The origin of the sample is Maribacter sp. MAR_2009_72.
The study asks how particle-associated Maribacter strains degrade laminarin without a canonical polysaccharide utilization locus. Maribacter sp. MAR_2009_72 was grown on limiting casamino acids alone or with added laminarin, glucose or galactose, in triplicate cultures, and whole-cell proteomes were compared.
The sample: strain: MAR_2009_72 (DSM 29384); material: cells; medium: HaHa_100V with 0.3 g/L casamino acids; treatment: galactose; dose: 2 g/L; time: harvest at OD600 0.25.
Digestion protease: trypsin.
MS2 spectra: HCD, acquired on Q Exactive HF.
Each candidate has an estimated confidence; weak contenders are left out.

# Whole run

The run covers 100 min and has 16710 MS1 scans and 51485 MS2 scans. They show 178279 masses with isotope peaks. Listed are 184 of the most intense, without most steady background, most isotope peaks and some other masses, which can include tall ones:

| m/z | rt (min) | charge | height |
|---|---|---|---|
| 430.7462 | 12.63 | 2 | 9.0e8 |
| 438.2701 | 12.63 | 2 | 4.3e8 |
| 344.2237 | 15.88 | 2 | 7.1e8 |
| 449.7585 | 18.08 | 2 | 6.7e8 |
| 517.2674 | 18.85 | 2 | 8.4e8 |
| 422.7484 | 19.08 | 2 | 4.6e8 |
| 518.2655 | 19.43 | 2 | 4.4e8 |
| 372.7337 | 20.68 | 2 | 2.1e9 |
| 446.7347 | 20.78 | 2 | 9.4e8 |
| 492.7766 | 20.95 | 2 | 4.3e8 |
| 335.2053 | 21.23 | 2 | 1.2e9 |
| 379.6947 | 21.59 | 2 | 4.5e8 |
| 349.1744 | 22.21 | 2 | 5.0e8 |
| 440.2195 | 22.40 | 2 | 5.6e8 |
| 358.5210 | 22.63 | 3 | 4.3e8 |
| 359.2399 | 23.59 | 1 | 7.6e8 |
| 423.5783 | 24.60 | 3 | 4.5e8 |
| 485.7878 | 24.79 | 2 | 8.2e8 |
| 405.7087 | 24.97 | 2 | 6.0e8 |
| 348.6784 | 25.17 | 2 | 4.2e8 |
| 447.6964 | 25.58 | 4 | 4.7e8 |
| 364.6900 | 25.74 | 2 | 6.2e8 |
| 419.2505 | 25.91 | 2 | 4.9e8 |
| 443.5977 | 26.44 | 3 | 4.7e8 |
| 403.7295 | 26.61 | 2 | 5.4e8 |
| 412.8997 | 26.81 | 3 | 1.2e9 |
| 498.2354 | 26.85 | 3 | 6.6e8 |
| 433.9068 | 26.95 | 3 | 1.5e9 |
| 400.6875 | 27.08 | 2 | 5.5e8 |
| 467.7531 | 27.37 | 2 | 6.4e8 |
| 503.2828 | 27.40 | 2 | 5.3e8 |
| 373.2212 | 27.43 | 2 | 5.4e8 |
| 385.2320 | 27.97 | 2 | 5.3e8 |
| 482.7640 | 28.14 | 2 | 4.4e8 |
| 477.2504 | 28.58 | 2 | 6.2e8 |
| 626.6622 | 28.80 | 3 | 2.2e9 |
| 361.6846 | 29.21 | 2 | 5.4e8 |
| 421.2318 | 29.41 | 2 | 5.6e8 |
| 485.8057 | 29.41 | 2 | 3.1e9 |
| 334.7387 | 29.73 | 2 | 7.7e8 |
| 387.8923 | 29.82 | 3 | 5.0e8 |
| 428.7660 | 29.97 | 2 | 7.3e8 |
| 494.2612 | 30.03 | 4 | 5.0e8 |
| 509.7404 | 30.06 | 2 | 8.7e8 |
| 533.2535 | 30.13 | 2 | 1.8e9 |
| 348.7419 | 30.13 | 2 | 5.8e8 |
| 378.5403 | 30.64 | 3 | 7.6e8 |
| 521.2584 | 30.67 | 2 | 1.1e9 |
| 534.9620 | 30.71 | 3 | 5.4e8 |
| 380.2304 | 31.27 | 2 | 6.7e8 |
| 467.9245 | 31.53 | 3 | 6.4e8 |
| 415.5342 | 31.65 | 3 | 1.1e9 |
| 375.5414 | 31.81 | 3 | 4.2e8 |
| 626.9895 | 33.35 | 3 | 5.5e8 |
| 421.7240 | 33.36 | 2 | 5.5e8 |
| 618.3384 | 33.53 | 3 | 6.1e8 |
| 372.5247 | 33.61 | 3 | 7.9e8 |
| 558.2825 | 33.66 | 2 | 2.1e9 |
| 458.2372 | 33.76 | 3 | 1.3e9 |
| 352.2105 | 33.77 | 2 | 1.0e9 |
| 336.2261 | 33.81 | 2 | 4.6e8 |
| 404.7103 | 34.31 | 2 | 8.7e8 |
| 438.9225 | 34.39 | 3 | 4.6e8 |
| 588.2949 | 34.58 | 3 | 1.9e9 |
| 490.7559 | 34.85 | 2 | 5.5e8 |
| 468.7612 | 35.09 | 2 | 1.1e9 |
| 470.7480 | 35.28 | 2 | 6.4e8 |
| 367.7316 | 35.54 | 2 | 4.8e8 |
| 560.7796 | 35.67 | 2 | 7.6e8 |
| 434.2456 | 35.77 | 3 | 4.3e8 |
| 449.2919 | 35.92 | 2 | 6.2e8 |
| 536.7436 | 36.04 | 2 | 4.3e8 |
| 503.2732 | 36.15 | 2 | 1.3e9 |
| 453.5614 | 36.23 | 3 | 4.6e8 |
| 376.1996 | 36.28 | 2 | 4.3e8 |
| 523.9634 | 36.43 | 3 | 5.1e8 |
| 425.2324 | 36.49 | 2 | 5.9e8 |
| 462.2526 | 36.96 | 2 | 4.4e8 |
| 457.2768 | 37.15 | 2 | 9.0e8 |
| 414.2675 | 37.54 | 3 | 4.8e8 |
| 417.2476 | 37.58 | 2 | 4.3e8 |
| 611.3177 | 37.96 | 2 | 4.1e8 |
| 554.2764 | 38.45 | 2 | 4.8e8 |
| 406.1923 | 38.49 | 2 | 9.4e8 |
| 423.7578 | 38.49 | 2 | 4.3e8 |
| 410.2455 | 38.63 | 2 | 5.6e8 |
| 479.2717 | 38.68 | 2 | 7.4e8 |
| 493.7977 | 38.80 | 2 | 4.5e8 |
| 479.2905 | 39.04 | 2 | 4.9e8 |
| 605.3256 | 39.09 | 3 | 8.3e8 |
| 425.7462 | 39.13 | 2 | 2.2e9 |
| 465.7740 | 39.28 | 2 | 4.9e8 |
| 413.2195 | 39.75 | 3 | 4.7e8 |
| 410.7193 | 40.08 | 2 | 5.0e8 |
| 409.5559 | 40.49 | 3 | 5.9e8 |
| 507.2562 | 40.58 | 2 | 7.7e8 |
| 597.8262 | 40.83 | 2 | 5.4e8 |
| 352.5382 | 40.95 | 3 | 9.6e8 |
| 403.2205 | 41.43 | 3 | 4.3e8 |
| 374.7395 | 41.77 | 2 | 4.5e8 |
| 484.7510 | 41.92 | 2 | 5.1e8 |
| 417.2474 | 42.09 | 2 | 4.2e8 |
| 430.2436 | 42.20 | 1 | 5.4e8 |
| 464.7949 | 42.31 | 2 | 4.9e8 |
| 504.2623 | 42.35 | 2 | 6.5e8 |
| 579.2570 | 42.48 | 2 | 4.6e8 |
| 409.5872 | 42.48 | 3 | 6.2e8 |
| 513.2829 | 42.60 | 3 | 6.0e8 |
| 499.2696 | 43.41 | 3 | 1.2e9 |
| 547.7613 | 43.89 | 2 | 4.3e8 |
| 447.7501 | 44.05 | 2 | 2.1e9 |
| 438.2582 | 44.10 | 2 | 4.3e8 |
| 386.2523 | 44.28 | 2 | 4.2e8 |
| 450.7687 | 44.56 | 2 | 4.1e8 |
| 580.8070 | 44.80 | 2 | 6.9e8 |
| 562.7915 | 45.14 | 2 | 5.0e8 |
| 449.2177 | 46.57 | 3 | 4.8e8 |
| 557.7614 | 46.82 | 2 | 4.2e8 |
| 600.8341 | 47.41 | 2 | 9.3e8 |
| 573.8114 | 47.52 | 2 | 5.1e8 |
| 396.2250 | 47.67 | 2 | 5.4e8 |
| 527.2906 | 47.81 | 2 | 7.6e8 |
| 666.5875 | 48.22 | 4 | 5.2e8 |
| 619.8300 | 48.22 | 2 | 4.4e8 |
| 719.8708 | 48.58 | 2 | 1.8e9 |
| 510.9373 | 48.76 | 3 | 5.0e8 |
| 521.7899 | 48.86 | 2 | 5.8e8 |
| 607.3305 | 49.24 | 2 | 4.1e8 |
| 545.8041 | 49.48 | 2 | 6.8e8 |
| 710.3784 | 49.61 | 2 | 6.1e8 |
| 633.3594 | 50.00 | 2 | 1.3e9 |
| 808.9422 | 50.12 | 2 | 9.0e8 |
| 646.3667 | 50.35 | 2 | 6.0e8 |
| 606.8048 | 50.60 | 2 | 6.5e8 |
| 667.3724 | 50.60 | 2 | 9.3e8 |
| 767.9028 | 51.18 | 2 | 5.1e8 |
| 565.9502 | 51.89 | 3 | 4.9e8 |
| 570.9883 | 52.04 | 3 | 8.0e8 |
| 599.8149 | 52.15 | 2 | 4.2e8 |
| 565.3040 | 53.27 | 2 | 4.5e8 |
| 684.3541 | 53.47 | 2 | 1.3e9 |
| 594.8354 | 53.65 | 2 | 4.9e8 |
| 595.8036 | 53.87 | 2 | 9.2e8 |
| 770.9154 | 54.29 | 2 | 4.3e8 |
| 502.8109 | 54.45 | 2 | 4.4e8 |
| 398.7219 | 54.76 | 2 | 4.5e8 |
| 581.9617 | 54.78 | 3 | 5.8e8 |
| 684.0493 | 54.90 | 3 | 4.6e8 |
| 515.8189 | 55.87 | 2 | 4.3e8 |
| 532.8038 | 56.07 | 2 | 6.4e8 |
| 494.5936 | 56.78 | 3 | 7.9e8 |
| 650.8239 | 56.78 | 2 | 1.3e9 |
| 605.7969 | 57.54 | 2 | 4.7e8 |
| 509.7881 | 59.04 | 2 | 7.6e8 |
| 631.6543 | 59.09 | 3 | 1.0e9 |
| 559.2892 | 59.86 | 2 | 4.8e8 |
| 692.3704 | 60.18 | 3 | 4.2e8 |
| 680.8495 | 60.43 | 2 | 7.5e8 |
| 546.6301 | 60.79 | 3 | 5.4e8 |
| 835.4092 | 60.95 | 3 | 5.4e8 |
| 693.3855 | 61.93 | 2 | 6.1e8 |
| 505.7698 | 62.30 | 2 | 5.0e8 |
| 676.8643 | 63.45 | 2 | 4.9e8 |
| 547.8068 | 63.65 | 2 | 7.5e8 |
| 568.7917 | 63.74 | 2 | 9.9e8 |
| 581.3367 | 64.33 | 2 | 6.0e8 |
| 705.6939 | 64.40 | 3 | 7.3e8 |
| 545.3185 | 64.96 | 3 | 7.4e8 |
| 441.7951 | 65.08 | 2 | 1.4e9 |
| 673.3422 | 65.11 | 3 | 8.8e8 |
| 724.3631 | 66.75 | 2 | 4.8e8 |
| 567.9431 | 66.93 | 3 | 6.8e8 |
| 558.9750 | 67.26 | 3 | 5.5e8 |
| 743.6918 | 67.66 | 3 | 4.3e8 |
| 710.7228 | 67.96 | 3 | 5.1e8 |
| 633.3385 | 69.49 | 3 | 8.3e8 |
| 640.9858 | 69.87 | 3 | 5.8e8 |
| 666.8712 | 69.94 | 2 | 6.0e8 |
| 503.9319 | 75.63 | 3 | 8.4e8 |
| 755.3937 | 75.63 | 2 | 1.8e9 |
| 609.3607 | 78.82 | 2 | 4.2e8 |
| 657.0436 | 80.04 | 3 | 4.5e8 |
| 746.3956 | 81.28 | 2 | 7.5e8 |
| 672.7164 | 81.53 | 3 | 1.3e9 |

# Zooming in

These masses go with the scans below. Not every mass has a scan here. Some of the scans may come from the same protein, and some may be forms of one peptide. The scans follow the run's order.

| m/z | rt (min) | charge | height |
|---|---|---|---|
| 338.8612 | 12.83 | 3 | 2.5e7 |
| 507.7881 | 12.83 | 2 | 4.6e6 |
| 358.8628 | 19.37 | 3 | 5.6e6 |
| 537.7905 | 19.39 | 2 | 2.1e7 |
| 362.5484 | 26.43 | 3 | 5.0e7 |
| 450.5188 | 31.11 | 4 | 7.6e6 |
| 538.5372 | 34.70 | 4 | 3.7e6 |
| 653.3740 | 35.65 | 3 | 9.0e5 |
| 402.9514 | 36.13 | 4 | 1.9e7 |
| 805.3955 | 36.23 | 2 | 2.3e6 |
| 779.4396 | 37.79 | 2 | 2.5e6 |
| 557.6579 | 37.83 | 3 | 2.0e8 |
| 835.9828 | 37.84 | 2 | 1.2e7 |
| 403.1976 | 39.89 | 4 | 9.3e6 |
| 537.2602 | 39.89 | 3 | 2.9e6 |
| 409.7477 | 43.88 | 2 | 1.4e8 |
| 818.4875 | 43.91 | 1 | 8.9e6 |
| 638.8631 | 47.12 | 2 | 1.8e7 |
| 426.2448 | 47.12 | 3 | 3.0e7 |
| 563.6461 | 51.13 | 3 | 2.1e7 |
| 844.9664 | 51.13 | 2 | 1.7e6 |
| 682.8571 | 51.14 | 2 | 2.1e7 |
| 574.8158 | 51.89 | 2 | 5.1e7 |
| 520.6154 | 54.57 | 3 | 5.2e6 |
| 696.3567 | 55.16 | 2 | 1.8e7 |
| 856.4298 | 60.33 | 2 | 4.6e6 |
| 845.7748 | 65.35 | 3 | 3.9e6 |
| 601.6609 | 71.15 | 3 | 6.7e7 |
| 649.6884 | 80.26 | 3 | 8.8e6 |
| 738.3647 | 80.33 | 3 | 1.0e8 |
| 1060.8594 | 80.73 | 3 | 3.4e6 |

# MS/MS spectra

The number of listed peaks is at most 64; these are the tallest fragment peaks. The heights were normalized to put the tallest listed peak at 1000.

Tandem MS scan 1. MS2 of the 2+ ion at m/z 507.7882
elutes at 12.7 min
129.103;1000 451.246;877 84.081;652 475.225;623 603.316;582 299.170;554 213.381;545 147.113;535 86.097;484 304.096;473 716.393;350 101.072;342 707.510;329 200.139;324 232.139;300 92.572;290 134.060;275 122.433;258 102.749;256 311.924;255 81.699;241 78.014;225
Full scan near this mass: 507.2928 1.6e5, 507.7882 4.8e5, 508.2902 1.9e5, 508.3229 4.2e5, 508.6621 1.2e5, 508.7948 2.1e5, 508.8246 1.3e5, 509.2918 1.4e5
Best hit: LGQLKNEGR
Assignment confidence: confident
Identified fragments: K-NH3 immonium = 84.08, L/I immonium = 86.10, Q immonium = 101.07, y2 = 232.14, b3 = 299.17, y8++ = 451.25, y4 = 475.23, y5 = 603.32, y6 = 716.39

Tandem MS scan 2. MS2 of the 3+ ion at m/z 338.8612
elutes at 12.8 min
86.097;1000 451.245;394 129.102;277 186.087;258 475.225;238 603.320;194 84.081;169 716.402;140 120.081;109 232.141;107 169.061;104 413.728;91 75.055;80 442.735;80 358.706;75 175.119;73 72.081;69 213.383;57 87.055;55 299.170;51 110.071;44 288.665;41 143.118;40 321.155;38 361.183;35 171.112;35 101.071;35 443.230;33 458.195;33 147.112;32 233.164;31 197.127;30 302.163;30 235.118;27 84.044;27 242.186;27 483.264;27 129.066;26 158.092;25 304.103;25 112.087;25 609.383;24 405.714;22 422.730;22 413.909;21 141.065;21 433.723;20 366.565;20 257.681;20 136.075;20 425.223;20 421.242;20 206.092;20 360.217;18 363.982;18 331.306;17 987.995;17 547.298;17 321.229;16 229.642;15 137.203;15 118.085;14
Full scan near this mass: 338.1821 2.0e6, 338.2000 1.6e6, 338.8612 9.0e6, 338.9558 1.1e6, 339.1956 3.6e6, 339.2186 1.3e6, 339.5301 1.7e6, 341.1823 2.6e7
The same neutral mass as scan 1, in a different charge state and at about the same time. The peaks in common include scan 1's b3, y2, y4, y5, y6 and y8++.
Best hit: LGQLKNEGR
Assignment confidence: confident
Identified fragments: E-H2O immonium = 84.04, K-NH3 immonium = 84.08, L/I immonium = 86.10, N immonium = 87.06, Q immonium = 101.07, R-NH3 immonium = 112.09, a2 = 143.12, y1-NH3 = 158.09, b2 = 171.11, y1 = 175.12, int(GQ) = 186.09, y2 = 232.14, int(LK) = 242.19, b3 = 299.17, y5++ = 302.16, y6++ = 358.71, y3 = 361.18, y7-H2O++ = 413.73, y7++ = 422.73, y8-NH3++ = 442.74, y8++ = 451.25, y4-NH3 = 458.20, y4 = 475.23, y5 = 603.32, y6 = 716.40

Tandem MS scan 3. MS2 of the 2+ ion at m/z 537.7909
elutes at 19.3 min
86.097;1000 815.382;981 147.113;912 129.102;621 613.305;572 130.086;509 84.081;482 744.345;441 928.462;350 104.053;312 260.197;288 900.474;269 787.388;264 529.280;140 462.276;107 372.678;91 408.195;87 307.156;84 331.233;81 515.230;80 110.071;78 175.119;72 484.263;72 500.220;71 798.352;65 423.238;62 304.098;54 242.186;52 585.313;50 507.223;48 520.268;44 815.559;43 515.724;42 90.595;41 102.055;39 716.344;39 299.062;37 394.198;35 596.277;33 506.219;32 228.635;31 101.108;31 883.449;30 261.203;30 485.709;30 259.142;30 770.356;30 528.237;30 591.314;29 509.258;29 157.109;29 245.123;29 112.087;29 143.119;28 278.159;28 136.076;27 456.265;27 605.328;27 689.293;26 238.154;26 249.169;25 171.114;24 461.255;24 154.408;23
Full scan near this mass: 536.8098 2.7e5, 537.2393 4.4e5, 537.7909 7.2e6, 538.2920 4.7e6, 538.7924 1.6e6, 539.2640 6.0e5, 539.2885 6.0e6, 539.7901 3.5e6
Best hit: RNNVEMAIK
Assignment confidence: confident
Identified fragments: K-NH3 immonium = 84.08, L/I immonium = 86.10, K immonium = 101.11, E immonium = 102.06, M immonium = 104.05, R-NH3 immonium = 112.09, y1-H2O = 129.10, y1-NH3 = 130.09, y1 = 147.11, y2-H2O = 242.19, y2 = 260.20, b5++ = 307.16, y3 = 331.23, b6++ = 372.68, b7++ = 408.20, a4 = 456.27, y4 = 462.28, b4 = 484.26, precursor-NH3++ = 529.28, a5 = 585.31, y5 = 591.31, b5-NH3 = 596.28, b5 = 613.31, b6 = 744.35, a7 = 787.39, b7-NH3 = 798.35, b7 = 815.38, a8 = 900.47, b8 = 928.46

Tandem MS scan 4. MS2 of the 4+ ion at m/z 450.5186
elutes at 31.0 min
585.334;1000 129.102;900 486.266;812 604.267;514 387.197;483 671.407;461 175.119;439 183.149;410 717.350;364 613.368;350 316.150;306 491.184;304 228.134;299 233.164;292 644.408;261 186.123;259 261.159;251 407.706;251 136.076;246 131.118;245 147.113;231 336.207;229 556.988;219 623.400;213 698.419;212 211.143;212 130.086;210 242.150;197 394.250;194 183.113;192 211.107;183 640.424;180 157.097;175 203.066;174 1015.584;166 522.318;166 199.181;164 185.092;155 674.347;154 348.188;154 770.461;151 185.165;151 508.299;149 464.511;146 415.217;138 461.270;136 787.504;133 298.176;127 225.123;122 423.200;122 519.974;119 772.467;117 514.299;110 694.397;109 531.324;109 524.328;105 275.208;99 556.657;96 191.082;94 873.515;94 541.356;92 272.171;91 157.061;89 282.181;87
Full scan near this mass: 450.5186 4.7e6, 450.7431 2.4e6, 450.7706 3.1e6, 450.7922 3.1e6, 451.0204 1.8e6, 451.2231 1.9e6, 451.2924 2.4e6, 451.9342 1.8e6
Best hit: IQFGKPIAATQLQQKK
Assignment confidence: confident
Identified fragments: y1-H2O = 129.10, y1-NH3 = 130.09, y1 = 147.11, b2-NH3 = 225.12, b2 = 242.15, y2 = 275.21, y9++ = 508.30, b10++ = 514.30, y14+++ = 519.97, y4 = 531.32, y11++ = 613.37, y5 = 644.41, y14-H2O++ = 770.46, y6 = 772.47, y7 = 873.52, y9 = 1015.58

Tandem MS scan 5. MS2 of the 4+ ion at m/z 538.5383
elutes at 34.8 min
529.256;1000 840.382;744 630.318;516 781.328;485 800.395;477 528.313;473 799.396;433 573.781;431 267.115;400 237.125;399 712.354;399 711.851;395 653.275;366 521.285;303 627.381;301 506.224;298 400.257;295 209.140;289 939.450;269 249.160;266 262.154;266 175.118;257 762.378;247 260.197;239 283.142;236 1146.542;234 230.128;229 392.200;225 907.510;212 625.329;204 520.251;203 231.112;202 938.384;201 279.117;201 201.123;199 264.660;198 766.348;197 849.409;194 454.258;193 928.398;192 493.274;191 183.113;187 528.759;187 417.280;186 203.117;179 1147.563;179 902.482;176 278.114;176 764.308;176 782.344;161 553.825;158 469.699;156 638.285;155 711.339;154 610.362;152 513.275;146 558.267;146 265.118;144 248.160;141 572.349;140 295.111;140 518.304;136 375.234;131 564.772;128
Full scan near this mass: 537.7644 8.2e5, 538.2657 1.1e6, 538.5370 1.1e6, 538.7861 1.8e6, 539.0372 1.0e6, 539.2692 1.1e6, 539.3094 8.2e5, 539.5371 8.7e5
Best hit: KGTIQVTYLDENFKQHTK as its M+1 isotope
Assignment confidence: confident
Identified fragments: y2 = 248.16, b5++ = 264.66, b4 = 400.26, y4 = 513.28, b5 = 528.31, y9-H2O++ = 564.77, y9++ = 573.78, b6-NH3 = 610.36, b6 = 627.38, y10++ = 630.32, y11++ = 711.85, y11++ isotope = 712.35, y12++ = 762.38, y7 = 902.48, y9 = 1146.54

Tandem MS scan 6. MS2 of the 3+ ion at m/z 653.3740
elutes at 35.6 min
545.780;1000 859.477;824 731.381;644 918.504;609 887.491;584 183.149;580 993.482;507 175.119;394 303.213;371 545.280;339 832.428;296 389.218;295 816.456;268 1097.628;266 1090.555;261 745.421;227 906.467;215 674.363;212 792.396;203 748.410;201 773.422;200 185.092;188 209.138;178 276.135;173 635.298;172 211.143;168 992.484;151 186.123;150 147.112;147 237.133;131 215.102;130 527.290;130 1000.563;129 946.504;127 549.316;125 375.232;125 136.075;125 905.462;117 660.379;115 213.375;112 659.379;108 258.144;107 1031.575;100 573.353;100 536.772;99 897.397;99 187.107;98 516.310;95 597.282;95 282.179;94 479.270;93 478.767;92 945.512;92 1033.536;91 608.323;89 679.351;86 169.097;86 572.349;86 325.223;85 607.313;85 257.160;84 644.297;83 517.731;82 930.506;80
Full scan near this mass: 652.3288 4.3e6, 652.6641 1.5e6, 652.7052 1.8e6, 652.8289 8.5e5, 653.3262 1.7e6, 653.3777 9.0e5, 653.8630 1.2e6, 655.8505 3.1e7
Best hit: ERIQFGKPIAATQLQQK as its M+2 isotope
Assignment confidence: confident
Identified fragments: y1 = 147.11, y2-H2O = 257.16, y2-NH3 = 258.14, int(PIA) = 282.18, int(IQF) = 389.22, b8++ = 478.77, b8++ isotope = 479.27, y4 = 516.31, b4 = 527.29, y10++ = 549.32, b5 = 674.36, b6 = 731.38, y6 = 745.42, y7 = 816.46, b7 = 859.48, y8 = 887.49, y9 = 1000.56, y10 = 1097.63

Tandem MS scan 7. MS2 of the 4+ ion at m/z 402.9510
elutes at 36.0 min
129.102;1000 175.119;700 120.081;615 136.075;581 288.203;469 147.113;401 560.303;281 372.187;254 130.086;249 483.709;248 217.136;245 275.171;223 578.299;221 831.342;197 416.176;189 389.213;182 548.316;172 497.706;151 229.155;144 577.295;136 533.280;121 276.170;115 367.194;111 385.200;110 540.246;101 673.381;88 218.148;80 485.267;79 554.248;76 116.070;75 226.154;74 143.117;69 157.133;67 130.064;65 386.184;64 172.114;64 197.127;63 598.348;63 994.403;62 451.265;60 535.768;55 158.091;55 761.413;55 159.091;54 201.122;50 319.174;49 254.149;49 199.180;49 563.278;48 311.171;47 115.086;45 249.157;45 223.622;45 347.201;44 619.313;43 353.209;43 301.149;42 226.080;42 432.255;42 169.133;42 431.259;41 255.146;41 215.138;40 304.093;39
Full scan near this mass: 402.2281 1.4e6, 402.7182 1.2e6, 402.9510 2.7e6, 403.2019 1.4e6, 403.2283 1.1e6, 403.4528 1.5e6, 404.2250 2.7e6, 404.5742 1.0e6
Best hit: FKDMGDHYLLNGAK
Assignment confidence: confident
Identified fragments: F immonium = 120.08, y1-H2O = 129.10, y1-NH3 = 130.09, Y immonium = 136.08, y1 = 147.11, y2-NH3 = 201.12, y2 = 218.15, y3 = 275.17, b2 = 276.17, int(DMG) = 304.09, y4-NH3 = 372.19, y4 = 389.21, b7++ = 416.18, y5-NH3 = 485.27, b8++ = 497.71, y10-NH3++ = 535.77, b9++ = 554.25, y6-NH3 = 598.35, y7-NH3 = 761.41, b7 = 831.34, b8 = 994.40

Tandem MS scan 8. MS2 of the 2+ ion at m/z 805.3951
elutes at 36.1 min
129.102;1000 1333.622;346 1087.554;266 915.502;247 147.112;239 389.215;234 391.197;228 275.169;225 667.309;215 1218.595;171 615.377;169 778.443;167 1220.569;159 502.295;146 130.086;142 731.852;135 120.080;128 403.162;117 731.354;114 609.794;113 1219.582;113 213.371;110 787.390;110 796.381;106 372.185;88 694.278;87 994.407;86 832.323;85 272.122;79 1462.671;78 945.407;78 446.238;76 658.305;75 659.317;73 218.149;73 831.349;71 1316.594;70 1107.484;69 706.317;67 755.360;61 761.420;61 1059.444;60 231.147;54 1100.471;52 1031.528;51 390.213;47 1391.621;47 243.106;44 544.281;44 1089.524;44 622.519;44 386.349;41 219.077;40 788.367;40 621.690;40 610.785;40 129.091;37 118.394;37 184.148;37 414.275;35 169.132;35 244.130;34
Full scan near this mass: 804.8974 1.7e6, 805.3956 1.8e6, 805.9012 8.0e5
Best hit: FKDMGDHYLLNGAK as its M+1 isotope
Assignment confidence: confident
Identified fragments: F immonium = 120.08, y1-H2O = 129.10, y1-NH3 = 130.09, y1 = 147.11, y2 = 218.15, int(NGA) = 243.11, int(KD) = 244.13, y3 = 275.17, y4-NH3 = 372.19, y4 = 389.22, b3 = 391.20, y5 = 502.30, y10++ = 544.28, y11++ = 609.79, b10++ = 610.79, y6 = 615.38, y12-H2O++ = 658.31, y12++ = 667.31, b6 = 694.28, y13++ = 731.35, b13++ = 731.85, y7-NH3 = 761.42, y7 = 778.44, precursor-NH3++ = 796.38, b7 = 831.35, y8 = 915.50, b8 = 994.41, y10 = 1087.55, b9 = 1107.48, y11 = 1218.60, b10 = 1220.57, b11-H2O = 1316.59, y12 = 1333.62, b12 = 1391.62, b13 = 1462.67

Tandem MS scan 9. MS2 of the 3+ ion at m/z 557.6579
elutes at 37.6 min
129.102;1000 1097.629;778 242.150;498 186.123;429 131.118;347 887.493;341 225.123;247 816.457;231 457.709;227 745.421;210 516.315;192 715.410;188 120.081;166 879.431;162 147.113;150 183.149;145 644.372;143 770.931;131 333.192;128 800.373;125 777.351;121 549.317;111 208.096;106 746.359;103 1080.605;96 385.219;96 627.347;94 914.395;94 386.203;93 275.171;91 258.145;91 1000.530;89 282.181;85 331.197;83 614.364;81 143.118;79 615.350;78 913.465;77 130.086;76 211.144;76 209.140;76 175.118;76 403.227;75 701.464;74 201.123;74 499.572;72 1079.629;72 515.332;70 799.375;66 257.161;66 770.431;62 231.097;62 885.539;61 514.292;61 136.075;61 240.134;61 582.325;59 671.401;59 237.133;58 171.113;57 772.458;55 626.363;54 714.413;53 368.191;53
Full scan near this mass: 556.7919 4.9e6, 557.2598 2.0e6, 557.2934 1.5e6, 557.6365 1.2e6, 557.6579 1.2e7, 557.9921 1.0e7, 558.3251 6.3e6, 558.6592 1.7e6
Relative to scan 4, this peptide measures about 128.09 Da lighter. Shared peaks include that scan's b2 and y1. Shifted by that mass: scan 4's y4 to 403.23 (y3 here), y5 to 516.32 (y4 here), y6 to 644.37 (y5 here), y7 to 745.42 (y6 here), y9 to 887.49 (y8 here).
Best hit: IQFGKPIAATQLQQK
Assignment confidence: confident
Identified fragments: F immonium = 120.08, y1-H2O = 129.10, y1-NH3 = 130.09, y1 = 147.11, int(PI-CO) = 183.15, int(GK) = 186.12, int(PI) = 211.14, b2-NH3 = 225.12, b2 = 242.15, y2-H2O = 257.16, y2-NH3 = 258.15, y2 = 275.17, int(PIA) = 282.18, int(FGK) = 333.19, y3-H2O = 385.22, y3-NH3 = 386.20, y3 = 403.23, y4 = 516.32, y10++ = 549.32, int(PIAATQ) = 582.33, b12-NH3++ = 626.36, y5-NH3 = 627.35, y5 = 644.37, y13++ = 715.41, y6 = 745.42, y14-H2O++ = 770.43, y14-NH3++ = 770.93, y7 = 816.46, y8 = 887.49, y10-H2O = 1079.63, y10-NH3 = 1080.61, y10 = 1097.63

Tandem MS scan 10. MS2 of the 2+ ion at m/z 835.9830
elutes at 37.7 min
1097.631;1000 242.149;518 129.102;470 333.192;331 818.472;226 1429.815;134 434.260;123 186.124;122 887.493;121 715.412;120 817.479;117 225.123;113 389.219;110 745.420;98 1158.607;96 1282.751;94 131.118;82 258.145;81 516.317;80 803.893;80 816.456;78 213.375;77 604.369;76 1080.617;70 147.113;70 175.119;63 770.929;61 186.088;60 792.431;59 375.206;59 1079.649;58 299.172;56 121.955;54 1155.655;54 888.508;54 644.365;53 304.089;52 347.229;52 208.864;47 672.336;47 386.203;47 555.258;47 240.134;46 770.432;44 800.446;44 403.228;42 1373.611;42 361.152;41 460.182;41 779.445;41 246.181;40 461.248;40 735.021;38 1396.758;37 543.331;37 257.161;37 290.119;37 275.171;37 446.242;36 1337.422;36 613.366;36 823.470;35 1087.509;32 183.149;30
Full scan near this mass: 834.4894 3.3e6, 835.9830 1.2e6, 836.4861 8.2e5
Same neutral mass as scan 9, in a different charge state and at about the same time. Shared peaks include scan 9's y3, y4, y5, y6, y7, y8, y10 and y13++.
Best hit: IQFGKPIAATQLQQK
Assignment confidence: confident
Identified fragments: y1-H2O = 129.10, y1 = 147.11, int(GK) = 186.12, b2-NH3 = 225.12, b2 = 242.15, y2-H2O = 257.16, y2-NH3 = 258.15, y2 = 275.17, int(FGK) = 333.19, y3-NH3 = 386.20, b3 = 389.22, y3 = 403.23, b4 = 446.24, int(QFGK) = 461.25, y4 = 516.32, y11++ = 613.37, y5 = 644.37, y13++ = 715.41, y6 = 745.42, y14-H2O++ = 770.43, y14-NH3++ = 770.93, y14++ = 779.45, y7 = 816.46, y8 = 887.49, y10 = 1097.63, b11 = 1155.66, y12 = 1282.75, y13 = 1429.82

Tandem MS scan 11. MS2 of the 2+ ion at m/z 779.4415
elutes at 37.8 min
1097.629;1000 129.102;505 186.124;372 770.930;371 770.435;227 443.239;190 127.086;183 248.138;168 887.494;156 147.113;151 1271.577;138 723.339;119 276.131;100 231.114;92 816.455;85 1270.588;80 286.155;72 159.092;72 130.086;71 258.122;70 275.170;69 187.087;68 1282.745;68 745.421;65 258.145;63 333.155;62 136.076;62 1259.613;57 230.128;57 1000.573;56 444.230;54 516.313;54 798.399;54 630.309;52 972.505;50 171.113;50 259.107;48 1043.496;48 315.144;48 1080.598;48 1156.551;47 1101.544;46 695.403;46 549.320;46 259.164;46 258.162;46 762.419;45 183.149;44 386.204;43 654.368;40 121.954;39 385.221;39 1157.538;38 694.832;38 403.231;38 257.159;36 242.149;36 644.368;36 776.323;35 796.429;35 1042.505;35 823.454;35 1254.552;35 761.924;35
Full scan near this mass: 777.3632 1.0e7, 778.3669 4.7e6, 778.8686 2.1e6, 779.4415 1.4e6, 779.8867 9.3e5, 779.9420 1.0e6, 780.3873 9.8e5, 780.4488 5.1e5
Relative to scan 10, the neutral mass is about 113.08 Da lighter. Recurring here: scan 10's y3, y4, y5, y6, y7, y8, y10 and y12. Moved by the same mass: that scan's b3 to 276.13 (b2 here), b4 to 333.16 (b3 here).
Best hit: QFGKPIAATQLQQK
Assignment confidence: confident
Identified fragments: y1-H2O = 129.10, y1-NH3 = 130.09, y1 = 147.11, int(GK) = 186.12, int(QL) = 242.15, a2 = 248.14, y2-H2O = 257.16, b2-H2O = 258.12, y2-NH3 = 258.15, b2-NH3 = 259.11, y2 = 275.17, b2 = 276.13, b3-H2O = 315.14, b3 = 333.16, y3-H2O = 385.22, y3-NH3 = 386.20, y3 = 403.23, b4-H2O = 443.24, b4-NH3 = 444.23, y4 = 516.31, y10++ = 549.32, y5 = 644.37, b6-NH3 = 654.37, y6 = 745.42, precursor-H2O++ = 770.44, precursor-NH3++ = 770.93, b8-NH3 = 796.43, y7 = 816.46, y8 = 887.49, y9 = 1000.57, y10-NH3 = 1080.60, y10 = 1097.63, y12 = 1282.75

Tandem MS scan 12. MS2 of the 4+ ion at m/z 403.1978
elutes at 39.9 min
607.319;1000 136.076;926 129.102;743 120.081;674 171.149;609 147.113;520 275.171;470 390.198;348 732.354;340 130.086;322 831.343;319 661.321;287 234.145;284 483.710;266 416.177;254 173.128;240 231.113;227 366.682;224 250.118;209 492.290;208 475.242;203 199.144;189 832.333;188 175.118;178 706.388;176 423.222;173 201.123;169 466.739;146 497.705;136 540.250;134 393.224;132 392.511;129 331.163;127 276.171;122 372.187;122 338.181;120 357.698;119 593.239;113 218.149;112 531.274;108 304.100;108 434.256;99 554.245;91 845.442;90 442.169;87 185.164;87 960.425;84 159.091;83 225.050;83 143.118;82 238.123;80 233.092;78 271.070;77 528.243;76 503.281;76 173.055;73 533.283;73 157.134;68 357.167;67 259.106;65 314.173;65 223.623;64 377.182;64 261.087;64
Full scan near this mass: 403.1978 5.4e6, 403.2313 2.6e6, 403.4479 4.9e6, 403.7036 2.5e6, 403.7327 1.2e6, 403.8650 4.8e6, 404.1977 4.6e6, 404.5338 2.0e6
Relative to scan 7, this peptide measures about 0.99 Da heavier. The peaks in common include that scan's b2, b7, b7++, b8++, b9++, y1, y2 and y3. Moved by the same mass: scan 7's y4 to 390.20.
Best hit: FKDMGDHYLLN[Deamidated]GAK
Assignment confidence: probable
Identified fragments: F immonium = 120.08, y1-H2O = 129.10, y1-NH3 = 130.09, Y immonium = 136.08, y1 = 147.11, y2-NH3 = 201.12, y2 = 218.15, y3 = 275.17, b2 = 276.17, y4-H2O = 372.19, y4 = 390.20, b7++ = 416.18, b8++ = 497.71, y5 = 503.28, b9++ = 554.25, b7 = 831.34

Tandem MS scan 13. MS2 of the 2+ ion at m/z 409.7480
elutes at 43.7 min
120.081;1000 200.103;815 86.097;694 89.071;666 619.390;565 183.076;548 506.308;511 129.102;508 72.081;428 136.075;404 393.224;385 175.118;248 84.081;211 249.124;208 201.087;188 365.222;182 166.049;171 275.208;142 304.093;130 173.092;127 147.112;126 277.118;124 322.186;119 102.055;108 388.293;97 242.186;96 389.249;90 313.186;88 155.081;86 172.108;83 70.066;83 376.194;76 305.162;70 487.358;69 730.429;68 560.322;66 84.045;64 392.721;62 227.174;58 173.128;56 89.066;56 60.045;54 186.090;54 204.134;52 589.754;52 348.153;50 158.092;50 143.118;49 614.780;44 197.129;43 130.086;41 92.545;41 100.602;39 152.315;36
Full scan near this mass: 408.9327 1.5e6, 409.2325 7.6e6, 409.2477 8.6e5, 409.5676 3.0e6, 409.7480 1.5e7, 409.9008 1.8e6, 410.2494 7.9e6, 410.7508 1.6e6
Best hit: AQLLAFR
Assignment confidence: confident
Identified fragments: Q-NH3 immonium = 84.05, L/I immonium = 86.10, F immonium = 120.08, y1-NH3 = 158.09, a2 = 172.11, y1 = 175.12, b2-NH3 = 183.08, b2 = 200.10, int(LL) = 227.17, y2-NH3 = 305.16, b3 = 313.19, y2 = 322.19, y3-NH3 = 376.19, y3 = 393.22, y4 = 506.31, y5 = 619.39, y6-NH3 = 730.43

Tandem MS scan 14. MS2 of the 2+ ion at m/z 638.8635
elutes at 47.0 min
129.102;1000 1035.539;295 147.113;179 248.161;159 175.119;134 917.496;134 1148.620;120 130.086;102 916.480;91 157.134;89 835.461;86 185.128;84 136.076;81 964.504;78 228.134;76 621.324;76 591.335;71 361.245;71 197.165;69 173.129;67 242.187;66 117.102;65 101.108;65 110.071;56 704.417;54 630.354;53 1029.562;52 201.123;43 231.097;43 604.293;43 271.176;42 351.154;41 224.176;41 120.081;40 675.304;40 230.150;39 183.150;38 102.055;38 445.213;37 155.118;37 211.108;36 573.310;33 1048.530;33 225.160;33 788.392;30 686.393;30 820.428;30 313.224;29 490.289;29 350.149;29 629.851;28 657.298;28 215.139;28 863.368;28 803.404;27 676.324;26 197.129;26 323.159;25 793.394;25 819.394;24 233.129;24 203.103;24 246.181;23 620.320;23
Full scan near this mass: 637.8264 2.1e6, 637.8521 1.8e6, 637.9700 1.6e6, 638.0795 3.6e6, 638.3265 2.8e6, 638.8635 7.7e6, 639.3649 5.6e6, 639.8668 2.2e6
Best hit: KLAEMITEITK
Assignment confidence: confident
Identified fragments: a1 = 101.11, E immonium = 102.06, y1-H2O = 129.10, y1-NH3 = 130.09, y1 = 147.11, b2-H2O = 224.18, b2-NH3 = 225.16, y2-H2O = 230.15, b2 = 242.19, y2 = 248.16, b3 = 313.22, y3 = 361.25, int(LAEM) = 445.21, y4 = 490.29, b5 = 573.31, y5 = 591.34, precursor-H2O++ = 629.85, precursor-NH3++ = 630.35, b6 = 686.39, y6 = 704.42, y7 = 835.46, b8 = 916.48, y8 = 964.50, b9 = 1029.56, y9 = 1035.54, y10 = 1148.62

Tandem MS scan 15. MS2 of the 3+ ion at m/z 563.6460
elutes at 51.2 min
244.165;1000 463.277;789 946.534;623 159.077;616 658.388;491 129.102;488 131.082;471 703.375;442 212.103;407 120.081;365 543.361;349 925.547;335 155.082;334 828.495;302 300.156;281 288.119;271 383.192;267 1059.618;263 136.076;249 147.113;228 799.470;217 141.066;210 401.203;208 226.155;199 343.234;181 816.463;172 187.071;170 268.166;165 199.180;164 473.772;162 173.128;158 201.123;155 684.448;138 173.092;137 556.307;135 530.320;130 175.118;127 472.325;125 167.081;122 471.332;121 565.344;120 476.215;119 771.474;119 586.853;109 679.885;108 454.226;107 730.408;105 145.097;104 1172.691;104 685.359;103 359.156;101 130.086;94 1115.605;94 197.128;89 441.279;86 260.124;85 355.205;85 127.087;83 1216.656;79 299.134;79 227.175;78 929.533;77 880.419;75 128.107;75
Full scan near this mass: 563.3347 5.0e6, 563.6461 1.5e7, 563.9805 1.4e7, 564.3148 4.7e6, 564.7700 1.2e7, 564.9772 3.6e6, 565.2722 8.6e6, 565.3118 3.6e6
Best hit: ASATGELIFDNVKVPK
Assignment confidence: confident
Identified fragments: F immonium = 120.08, y1-H2O = 129.10, y1-NH3 = 130.09, a2 = 131.08, b2-H2O = 141.07, int(AT-CO) = 145.10, y1 = 147.11, int(AT-H2O) = 155.08, b2 = 159.08, int(AT) = 173.09, int(GE) = 187.07, int(VP) = 197.13, int(LI-CO) = 199.18, b3-H2O = 212.10, y2-H2O = 226.16, int(LI) = 227.18, y2 = 244.17, int(SAT) = 260.12, int(TGE) = 288.12, int(GEL) = 300.16, y3 = 343.23, int(ATGE) = 359.16, int(TGEL) = 401.20, int(NVKV) = 441.28, y4 = 471.33, y8++ = 473.77, int(FDNV) = 476.22, y9++ = 530.32, y10++ = 586.85, y12++ = 679.89, y6 = 684.45, y13++ = 730.41, y7 = 799.47, y8 = 946.53, y9 = 1059.62, y10 = 1172.69

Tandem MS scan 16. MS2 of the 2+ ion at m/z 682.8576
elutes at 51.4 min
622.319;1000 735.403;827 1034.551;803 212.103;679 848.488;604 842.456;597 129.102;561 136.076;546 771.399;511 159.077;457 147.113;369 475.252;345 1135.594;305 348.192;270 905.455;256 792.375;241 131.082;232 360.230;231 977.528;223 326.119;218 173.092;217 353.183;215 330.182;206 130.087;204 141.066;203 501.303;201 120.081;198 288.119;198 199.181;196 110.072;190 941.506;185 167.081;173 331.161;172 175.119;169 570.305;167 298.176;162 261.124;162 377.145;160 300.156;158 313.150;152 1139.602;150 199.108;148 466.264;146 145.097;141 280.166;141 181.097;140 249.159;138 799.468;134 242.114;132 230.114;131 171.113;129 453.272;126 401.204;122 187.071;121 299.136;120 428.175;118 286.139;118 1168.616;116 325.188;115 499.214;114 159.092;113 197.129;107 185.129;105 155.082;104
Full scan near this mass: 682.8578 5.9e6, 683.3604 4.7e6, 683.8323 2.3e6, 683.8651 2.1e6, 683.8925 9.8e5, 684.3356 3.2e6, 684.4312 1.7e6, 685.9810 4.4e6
Relative to scan 15, this peptide measures about 324.22 Da lighter. Shared peaks include that scan's b2 and y1. Shifted by that mass: scan 15's y7 to 475.25 (y4 here), y8 to 622.32 (y5 here), y9 to 735.40 (y6 here), y10 to 848.49 (y7 here).
Best hit: ASATGELIFDNVK
Assignment confidence: confident
Identified fragments: F immonium = 120.08, y1-H2O = 129.10, y1-NH3 = 130.09, a2 = 131.08, b2-H2O = 141.07, int(AT-CO) = 145.10, y1 = 147.11, int(AT-H2O) = 155.08, b2 = 159.08, int(AT) = 173.09, int(GE) = 187.07, b3-H2O = 212.10, b3 = 230.11, int(TGE) = 288.12, int(GEL) = 300.16, b4-H2O = 313.15, b4 = 331.16, int(FDN) = 377.15, int(TGEL) = 401.20, y4 = 475.25, b6-H2O = 499.21, y5 = 622.32, y6 = 735.40, y7 = 848.49, y8 = 977.53, y9 = 1034.55, y10 = 1135.59

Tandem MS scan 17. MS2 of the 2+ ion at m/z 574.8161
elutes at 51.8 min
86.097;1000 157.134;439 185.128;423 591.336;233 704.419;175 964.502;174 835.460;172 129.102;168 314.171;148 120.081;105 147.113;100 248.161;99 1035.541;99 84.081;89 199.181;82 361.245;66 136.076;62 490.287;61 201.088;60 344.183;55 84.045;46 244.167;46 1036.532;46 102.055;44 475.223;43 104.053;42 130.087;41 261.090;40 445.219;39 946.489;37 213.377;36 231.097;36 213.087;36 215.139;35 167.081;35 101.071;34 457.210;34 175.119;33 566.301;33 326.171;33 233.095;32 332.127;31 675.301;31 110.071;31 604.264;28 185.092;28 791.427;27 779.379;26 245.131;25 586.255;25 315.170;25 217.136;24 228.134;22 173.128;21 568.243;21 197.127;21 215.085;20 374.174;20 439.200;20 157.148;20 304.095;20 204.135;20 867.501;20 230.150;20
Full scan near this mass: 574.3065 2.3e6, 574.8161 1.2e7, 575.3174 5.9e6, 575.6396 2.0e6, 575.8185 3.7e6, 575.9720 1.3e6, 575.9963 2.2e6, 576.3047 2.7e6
Compared with scan 14, this peptide measures about 128.09 Da lighter. The peaks in common include that scan's y2, y3, y4, y5, y6, y7, y8 and y9. Moved by the same mass: scan 14's b3 to 185.13 (b2 here).
Best hit: LAEMITEITK
Assignment confidence: confident
Identified fragments: E-H2O immonium = 84.05, K-NH3 immonium = 84.08, L/I immonium = 86.10, E immonium = 102.06, M immonium = 104.05, y1-H2O = 129.10, y1-NH3 = 130.09, y1 = 147.11, a2 = 157.13, b2 = 185.13, int(IT-H2O) = 197.13, int(AE) = 201.09, int(TE-H2O) = 213.09, int(IT) = 215.14, int(MI-CO) = 217.14, y2-H2O = 230.15, int(TE) = 231.10, int(EM-CO) = 233.10, int(MI) = 245.13, y2 = 248.16, int(EM) = 261.09, b3 = 314.17, int(ITE-H2O) = 326.17, int(AEM) = 332.13, int(ITE) = 344.18, y3 = 361.25, int(EMI) = 374.17, int(EMIT) = 475.22, y4 = 490.29, precursor-NH3++ = 566.30, y5 = 591.34, y6 = 704.42, y7 = 835.46, y8-H2O = 946.49, y8 = 964.50, y9 = 1035.54

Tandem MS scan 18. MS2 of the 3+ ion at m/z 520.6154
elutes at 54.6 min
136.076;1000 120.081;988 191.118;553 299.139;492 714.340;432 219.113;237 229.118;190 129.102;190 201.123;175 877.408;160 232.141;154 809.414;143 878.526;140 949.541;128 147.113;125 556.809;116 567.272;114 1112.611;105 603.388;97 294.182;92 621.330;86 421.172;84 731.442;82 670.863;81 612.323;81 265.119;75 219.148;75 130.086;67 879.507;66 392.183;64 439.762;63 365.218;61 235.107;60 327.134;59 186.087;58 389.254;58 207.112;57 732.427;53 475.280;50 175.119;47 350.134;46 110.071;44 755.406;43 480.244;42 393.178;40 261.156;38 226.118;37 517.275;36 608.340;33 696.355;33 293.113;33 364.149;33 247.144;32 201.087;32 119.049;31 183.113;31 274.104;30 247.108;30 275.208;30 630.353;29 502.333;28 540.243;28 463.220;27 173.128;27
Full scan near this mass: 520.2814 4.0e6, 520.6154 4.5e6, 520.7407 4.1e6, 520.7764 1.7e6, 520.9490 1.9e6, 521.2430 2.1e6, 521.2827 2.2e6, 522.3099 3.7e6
Best hit: AFVEYAFQTLNKK as its M+1 isotope
Assignment confidence: confident
Identified fragments: F immonium = 120.08, y1-H2O = 129.10, y1-NH3 = 130.09, Y immonium = 136.08, y1 = 147.11, a2 = 191.12, int(VE-CO) = 201.12, int(YA-CO) = 207.11, b2 = 219.11, int(FV-CO) = 219.15, int(VE) = 229.12, int(YA) = 235.11, int(FV) = 247.14, int(EY-CO) = 265.12, y2 = 275.21, int(EY) = 293.11, int(EYA) = 364.15, y3 = 389.25, int(VEY) = 392.18, y7++ = 439.76, int(VEYA) = 463.22, y8++ = 475.28, y4 = 502.33, y9++ = 556.81, y5 = 603.39, y10-H2O++ = 612.32, y10++ = 621.33, y11++ = 670.86, y6 = 731.44, y8 = 949.54, y9 = 1112.61

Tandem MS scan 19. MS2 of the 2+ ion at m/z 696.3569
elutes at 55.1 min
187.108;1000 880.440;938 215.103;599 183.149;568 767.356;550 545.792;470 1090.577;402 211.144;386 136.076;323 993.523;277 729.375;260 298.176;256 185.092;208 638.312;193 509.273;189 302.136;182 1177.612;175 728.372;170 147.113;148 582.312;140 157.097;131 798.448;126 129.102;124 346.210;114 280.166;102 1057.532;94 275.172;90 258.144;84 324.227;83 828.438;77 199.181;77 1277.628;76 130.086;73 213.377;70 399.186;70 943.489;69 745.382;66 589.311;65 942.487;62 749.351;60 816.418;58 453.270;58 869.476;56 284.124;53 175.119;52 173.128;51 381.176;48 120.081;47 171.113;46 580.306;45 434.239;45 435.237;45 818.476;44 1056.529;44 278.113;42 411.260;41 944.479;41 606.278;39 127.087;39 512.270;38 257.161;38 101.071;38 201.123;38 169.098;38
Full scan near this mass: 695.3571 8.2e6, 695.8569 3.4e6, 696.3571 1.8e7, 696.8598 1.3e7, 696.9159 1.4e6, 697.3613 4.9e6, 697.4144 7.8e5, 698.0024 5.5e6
Best hit: DVSPIIEEYAQK
Assignment confidence: confident
Identified fragments: Q immonium = 101.07, y1-H2O = 129.10, y1-NH3 = 130.09, Y immonium = 136.08, y1 = 147.11, int(SP-CO) = 157.10, int(PI-CO) = 183.15, int(SP) = 185.09, a2 = 187.11, int(PI) = 211.14, b2 = 215.10, y2-H2O = 257.16, y2-NH3 = 258.14, y2 = 275.17, int(SPI-H2O) = 280.17, b3-H2O = 284.12, int(SPI) = 298.18, b3 = 302.14, int(PII) = 324.23, y3 = 346.21, b4-H2O = 381.18, b4 = 399.19, int(SPII) = 411.26, int(PIIE) = 453.27, y4 = 509.27, b5 = 512.27, y9++ = 545.79, y10-H2O++ = 580.31, int(PIIEE) = 582.31, y10++ = 589.31, y5 = 638.31, int(PIIEEY) = 745.38, y6-H2O = 749.35, y6 = 767.36, y7 = 880.44, y8 = 993.52, y9 = 1090.58, y10 = 1177.61

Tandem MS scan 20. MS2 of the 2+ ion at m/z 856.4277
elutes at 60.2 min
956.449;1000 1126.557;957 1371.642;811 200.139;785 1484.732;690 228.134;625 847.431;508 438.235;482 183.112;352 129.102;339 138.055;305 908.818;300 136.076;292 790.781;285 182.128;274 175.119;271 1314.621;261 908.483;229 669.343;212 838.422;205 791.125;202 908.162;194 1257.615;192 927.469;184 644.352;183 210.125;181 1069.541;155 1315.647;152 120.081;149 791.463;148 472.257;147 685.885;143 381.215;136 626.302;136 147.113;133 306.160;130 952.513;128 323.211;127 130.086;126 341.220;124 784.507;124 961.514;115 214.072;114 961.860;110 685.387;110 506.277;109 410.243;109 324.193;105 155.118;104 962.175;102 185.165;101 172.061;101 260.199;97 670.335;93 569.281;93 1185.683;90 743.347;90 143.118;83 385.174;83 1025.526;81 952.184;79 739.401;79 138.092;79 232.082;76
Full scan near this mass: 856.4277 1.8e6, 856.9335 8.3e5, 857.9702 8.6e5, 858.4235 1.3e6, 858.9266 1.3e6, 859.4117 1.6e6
Best hit: QVLGGMGITGEYSIMR
Assignment confidence: confident
Identified fragments: Y immonium = 136.08, y1 = 175.12, a2 = 200.14, b2-H2O = 210.13, b2 = 228.13, y2 = 306.16, b3-H2O = 323.21, b3-NH3 = 324.19, b3 = 341.22, b4-NH3 = 381.22, b5-NH3 = 438.24, y4 = 506.28, b6-NH3 = 569.28, b7-NH3 = 626.30, y5 = 669.34, precursor-H2O++ = 847.43, y8 = 956.45, b11-H2O = 1025.53, y9 = 1069.54, y10 = 1126.56, y11 = 1257.62, y12 = 1314.62, y13 = 1371.64, y14 = 1484.73

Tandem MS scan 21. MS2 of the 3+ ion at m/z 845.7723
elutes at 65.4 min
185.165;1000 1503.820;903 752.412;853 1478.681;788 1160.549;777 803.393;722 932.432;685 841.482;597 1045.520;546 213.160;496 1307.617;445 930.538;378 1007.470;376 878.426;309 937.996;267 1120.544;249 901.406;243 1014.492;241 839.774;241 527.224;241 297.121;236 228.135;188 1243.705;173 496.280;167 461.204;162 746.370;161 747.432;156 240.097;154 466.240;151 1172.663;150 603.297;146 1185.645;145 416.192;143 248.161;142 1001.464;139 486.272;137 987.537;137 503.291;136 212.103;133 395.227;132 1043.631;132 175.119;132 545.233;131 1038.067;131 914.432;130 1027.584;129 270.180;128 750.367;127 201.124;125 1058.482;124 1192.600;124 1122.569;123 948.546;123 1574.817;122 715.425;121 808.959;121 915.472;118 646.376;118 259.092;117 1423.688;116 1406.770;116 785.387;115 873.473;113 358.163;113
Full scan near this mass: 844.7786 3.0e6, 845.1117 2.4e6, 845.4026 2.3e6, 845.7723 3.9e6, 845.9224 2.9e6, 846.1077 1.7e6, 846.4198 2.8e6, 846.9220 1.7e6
Best hit: QQGFTVEEIPYAEISKQEGLLR
Assignment confidence: confident
Identified fragments: y1 = 175.12, b2-NH3 = 240.10, b3-NH3 = 297.12, int(VEE) = 358.16, int(PYAE) = 461.20, b5-NH3 = 545.23, y13++ = 752.41, y14++ = 808.96, precursor-H2O+++ = 839.77, y15++ = 873.47, b8-H2O = 901.41, y8 = 930.54, y16++ = 938.00, y17++ = 987.54, b9-H2O = 1014.49, y18++ = 1038.07, y9 = 1043.63, y10 = 1172.66, y11 = 1243.71, y12 = 1406.77, y13 = 1503.82

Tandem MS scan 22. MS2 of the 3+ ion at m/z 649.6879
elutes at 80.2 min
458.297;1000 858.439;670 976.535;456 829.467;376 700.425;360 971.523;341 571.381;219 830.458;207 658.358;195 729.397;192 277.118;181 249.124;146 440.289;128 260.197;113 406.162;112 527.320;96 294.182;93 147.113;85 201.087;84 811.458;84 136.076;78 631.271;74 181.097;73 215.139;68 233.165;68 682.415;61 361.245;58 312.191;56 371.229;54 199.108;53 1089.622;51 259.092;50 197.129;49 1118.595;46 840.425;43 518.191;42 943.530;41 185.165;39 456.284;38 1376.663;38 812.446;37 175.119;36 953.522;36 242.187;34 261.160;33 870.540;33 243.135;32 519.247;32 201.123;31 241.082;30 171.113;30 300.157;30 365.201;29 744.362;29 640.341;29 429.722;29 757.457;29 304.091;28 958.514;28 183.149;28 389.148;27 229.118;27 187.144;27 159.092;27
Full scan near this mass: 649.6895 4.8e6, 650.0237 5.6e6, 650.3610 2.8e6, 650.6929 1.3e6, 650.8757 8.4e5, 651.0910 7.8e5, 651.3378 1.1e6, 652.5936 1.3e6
Best hit: KVLDAMAEIFEEIPTLK
Assignment confidence: confident
Identified fragments: y1 = 147.11, int(PT-CO) = 171.11, int(PT-H2O) = 181.10, int(TL-CO) = 187.14, int(TL-H2O) = 197.13, int(PT) = 199.11, int(AE) = 201.09, int(LD-CO) = 201.12, int(TL) = 215.14, int(LD) = 229.12, int(IF-CO) = 233.17, int(EE-H2O) = 241.08, y2-H2O = 242.19, int(EI) = 243.14, int(FE-CO) = 249.12, int(EE) = 259.09, y2 = 260.20, int(IF) = 261.16, int(FE) = 277.12, int(IPT-H2O) = 294.18, int(LDA) = 300.16, int(IPT) = 312.19, y3 = 361.25, b7++ = 365.20, int(DAMA) = 389.15, int(FEE) = 406.16, b8++ = 429.72, y4-H2O = 440.29, b4 = 456.28, y4 = 458.30, int(EIFE) = 519.25, b5 = 527.32, y5 = 571.38, b6 = 658.36, y6-H2O = 682.42, y6 = 700.43, b7 = 729.40, y7-H2O = 811.46, y7-NH3 = 812.45, y7 = 829.47, b8-H2O = 840.43, b8 = 858.44, a9 = 943.53, b9 = 971.52, y8 = 976.54, y9 = 1089.62, b10 = 1118.60

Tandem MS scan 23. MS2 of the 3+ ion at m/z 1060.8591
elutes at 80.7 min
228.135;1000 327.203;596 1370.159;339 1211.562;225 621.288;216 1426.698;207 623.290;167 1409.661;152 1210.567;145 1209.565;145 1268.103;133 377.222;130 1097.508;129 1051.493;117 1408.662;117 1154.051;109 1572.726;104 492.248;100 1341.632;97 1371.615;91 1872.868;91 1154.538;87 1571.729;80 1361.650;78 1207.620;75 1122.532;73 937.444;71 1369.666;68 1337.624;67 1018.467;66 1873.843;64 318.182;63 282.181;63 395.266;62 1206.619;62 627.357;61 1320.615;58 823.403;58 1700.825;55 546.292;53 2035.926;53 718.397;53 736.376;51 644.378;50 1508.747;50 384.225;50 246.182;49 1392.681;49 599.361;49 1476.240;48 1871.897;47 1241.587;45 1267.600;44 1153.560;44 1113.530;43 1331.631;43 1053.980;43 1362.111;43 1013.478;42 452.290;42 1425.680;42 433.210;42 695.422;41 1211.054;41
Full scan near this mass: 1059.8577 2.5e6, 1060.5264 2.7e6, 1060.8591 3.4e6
Best hit: LNVLGFLDLSAYGDKYAQ[Deamidated]SANNSIMDMVK as its M+2 isotope
Assignment confidence: probable
Identified fragments: b2 = 228.14, y2 = 246.18, int(LGF) = 318.18, b3 = 327.20, y3 = 377.22, int(NVLG) = 384.23, int(GFLD) = 433.21, y4 = 492.25, y5 = 623.29, b6-NH3 = 627.36, b6 = 644.38, y6 = 736.38, y7 = 823.40, y8 = 937.44, y18++ = 1018.47, y9 = 1051.49, y19++ = 1053.98, y20++ = 1097.51, y10 = 1122.53, y21++ = 1154.05, y11 = 1209.57, y11 isotope = 1210.57, y22++ = 1211.56, y23++ = 1268.10, y12-H2O = 1320.62, y24++ = 1341.63, y25++ = 1370.16, b26-H2O++ = 1392.68, y13 = 1409.66, y26++ = 1426.70, y27++ = 1476.24, y14 = 1572.73, y15 = 1700.83, y17 = 1872.87, y18 = 2035.93

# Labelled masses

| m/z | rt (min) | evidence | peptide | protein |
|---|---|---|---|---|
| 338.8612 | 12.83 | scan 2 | LGQLKNEGR | a variant or close relative of glutaryl-CoA dehydrogenase (ETF) (A0A1H4MIR2) |
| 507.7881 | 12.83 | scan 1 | LGQLKNEGR | a variant or close relative of glutaryl-CoA dehydrogenase (ETF) (A0A1H4MIR2) |
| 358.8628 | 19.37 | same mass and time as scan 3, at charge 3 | RNNVEMAIK | glutaryl-CoA dehydrogenase (ETF) (A0A1H4MIR2) |
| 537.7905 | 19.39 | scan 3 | RNNVEMAIK | glutaryl-CoA dehydrogenase (ETF) (A0A1H4MIR2) |
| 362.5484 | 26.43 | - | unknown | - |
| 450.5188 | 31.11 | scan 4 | IQFGKPIAATQLQQKK | glutaryl-CoA dehydrogenase (ETF) (A0A1H4MIR2) |
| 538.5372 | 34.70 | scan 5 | KGTIQVTYLDENFKQHTK as its M+1 isotope | - |
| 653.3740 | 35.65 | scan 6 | ERIQFGKPIAATQLQQK as its M+2 isotope | glutaryl-CoA dehydrogenase (ETF) (A0A1H4MIR2) |
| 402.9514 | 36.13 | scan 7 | FKDMGDHYLLNGAK | a variant or close relative of glutaryl-CoA dehydrogenase (ETF) (A0A1H4MIR2) |
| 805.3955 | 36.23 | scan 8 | FKDMGDHYLLNGAK as its M+1 isotope | a variant or close relative of glutaryl-CoA dehydrogenase (ETF) (A0A1H4MIR2) |
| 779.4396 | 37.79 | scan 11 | QFGKPIAATQLQQK | glutaryl-CoA dehydrogenase (ETF) (A0A1H4MIR2) |
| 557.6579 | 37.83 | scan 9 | IQFGKPIAATQLQQK | glutaryl-CoA dehydrogenase (ETF) (A0A1H4MIR2) |
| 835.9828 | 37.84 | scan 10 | IQFGKPIAATQLQQK | glutaryl-CoA dehydrogenase (ETF) (A0A1H4MIR2) |
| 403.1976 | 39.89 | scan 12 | FKDMGDHYLLN[Deamidated]GAK | a variant or close relative of glutaryl-CoA dehydrogenase (ETF) (A0A1H4MIR2) |
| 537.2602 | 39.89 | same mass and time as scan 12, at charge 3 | FKDMGDHYLLN[Deamidated]GAK | a variant or close relative of glutaryl-CoA dehydrogenase (ETF) (A0A1H4MIR2) |
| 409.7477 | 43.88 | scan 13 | AQLLAFR | glutaryl-CoA dehydrogenase (ETF) (A0A1H4MIR2) |
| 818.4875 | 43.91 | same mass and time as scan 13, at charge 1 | AQLLAFR | glutaryl-CoA dehydrogenase (ETF) (A0A1H4MIR2) |
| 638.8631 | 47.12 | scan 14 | KLAEMITEITK | glutaryl-CoA dehydrogenase (ETF) (A0A1H4MIR2) |
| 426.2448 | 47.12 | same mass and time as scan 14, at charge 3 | KLAEMITEITK | glutaryl-CoA dehydrogenase (ETF) (A0A1H4MIR2) |
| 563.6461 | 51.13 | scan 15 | ASATGELIFDNVKVPK | glutaryl-CoA dehydrogenase (ETF) (A0A1H4MIR2) |
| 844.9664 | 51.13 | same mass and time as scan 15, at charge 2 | ASATGELIFDNVKVPK | glutaryl-CoA dehydrogenase (ETF) (A0A1H4MIR2) |
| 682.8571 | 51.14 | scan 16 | ASATGELIFDNVK | glutaryl-CoA dehydrogenase (ETF) (A0A1H4MIR2) |
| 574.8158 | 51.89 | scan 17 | LAEMITEITK | glutaryl-CoA dehydrogenase (ETF) (A0A1H4MIR2) |
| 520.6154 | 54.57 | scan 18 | AFVEYAFQTLNKK as its M+1 isotope | - |
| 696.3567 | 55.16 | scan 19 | DVSPIIEEYAQK | glutaryl-CoA dehydrogenase (ETF) (A0A1H4MIR2) |
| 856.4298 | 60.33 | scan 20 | QVLGGMGITGEYSIMR | glutaryl-CoA dehydrogenase (ETF) (A0A1H4MIR2) |
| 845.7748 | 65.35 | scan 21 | QQGFTVEEIPYAEISKQEGLLR | - |
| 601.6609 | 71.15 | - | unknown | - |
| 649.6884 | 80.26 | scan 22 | KVLDAMAEIFEEIPTLK | - |
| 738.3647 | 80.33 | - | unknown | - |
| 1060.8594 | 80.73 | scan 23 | LNVLGFLDLSAYGDKYAQ[Deamidated]SANNSIMDMVK as its M+2 isotope | - |

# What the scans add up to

- Scans 1, 2, 3, 4, 6, 7, 8, 9, 10, 11, 12, 13, 14, 15, 16, 17, 19 and 20: 14 peptides of glutaryl-CoA dehydrogenase (ETF) (SAMN05192540_1636, A0A1H4MIR2, Maribacter dokdonensis) or of its close relatives.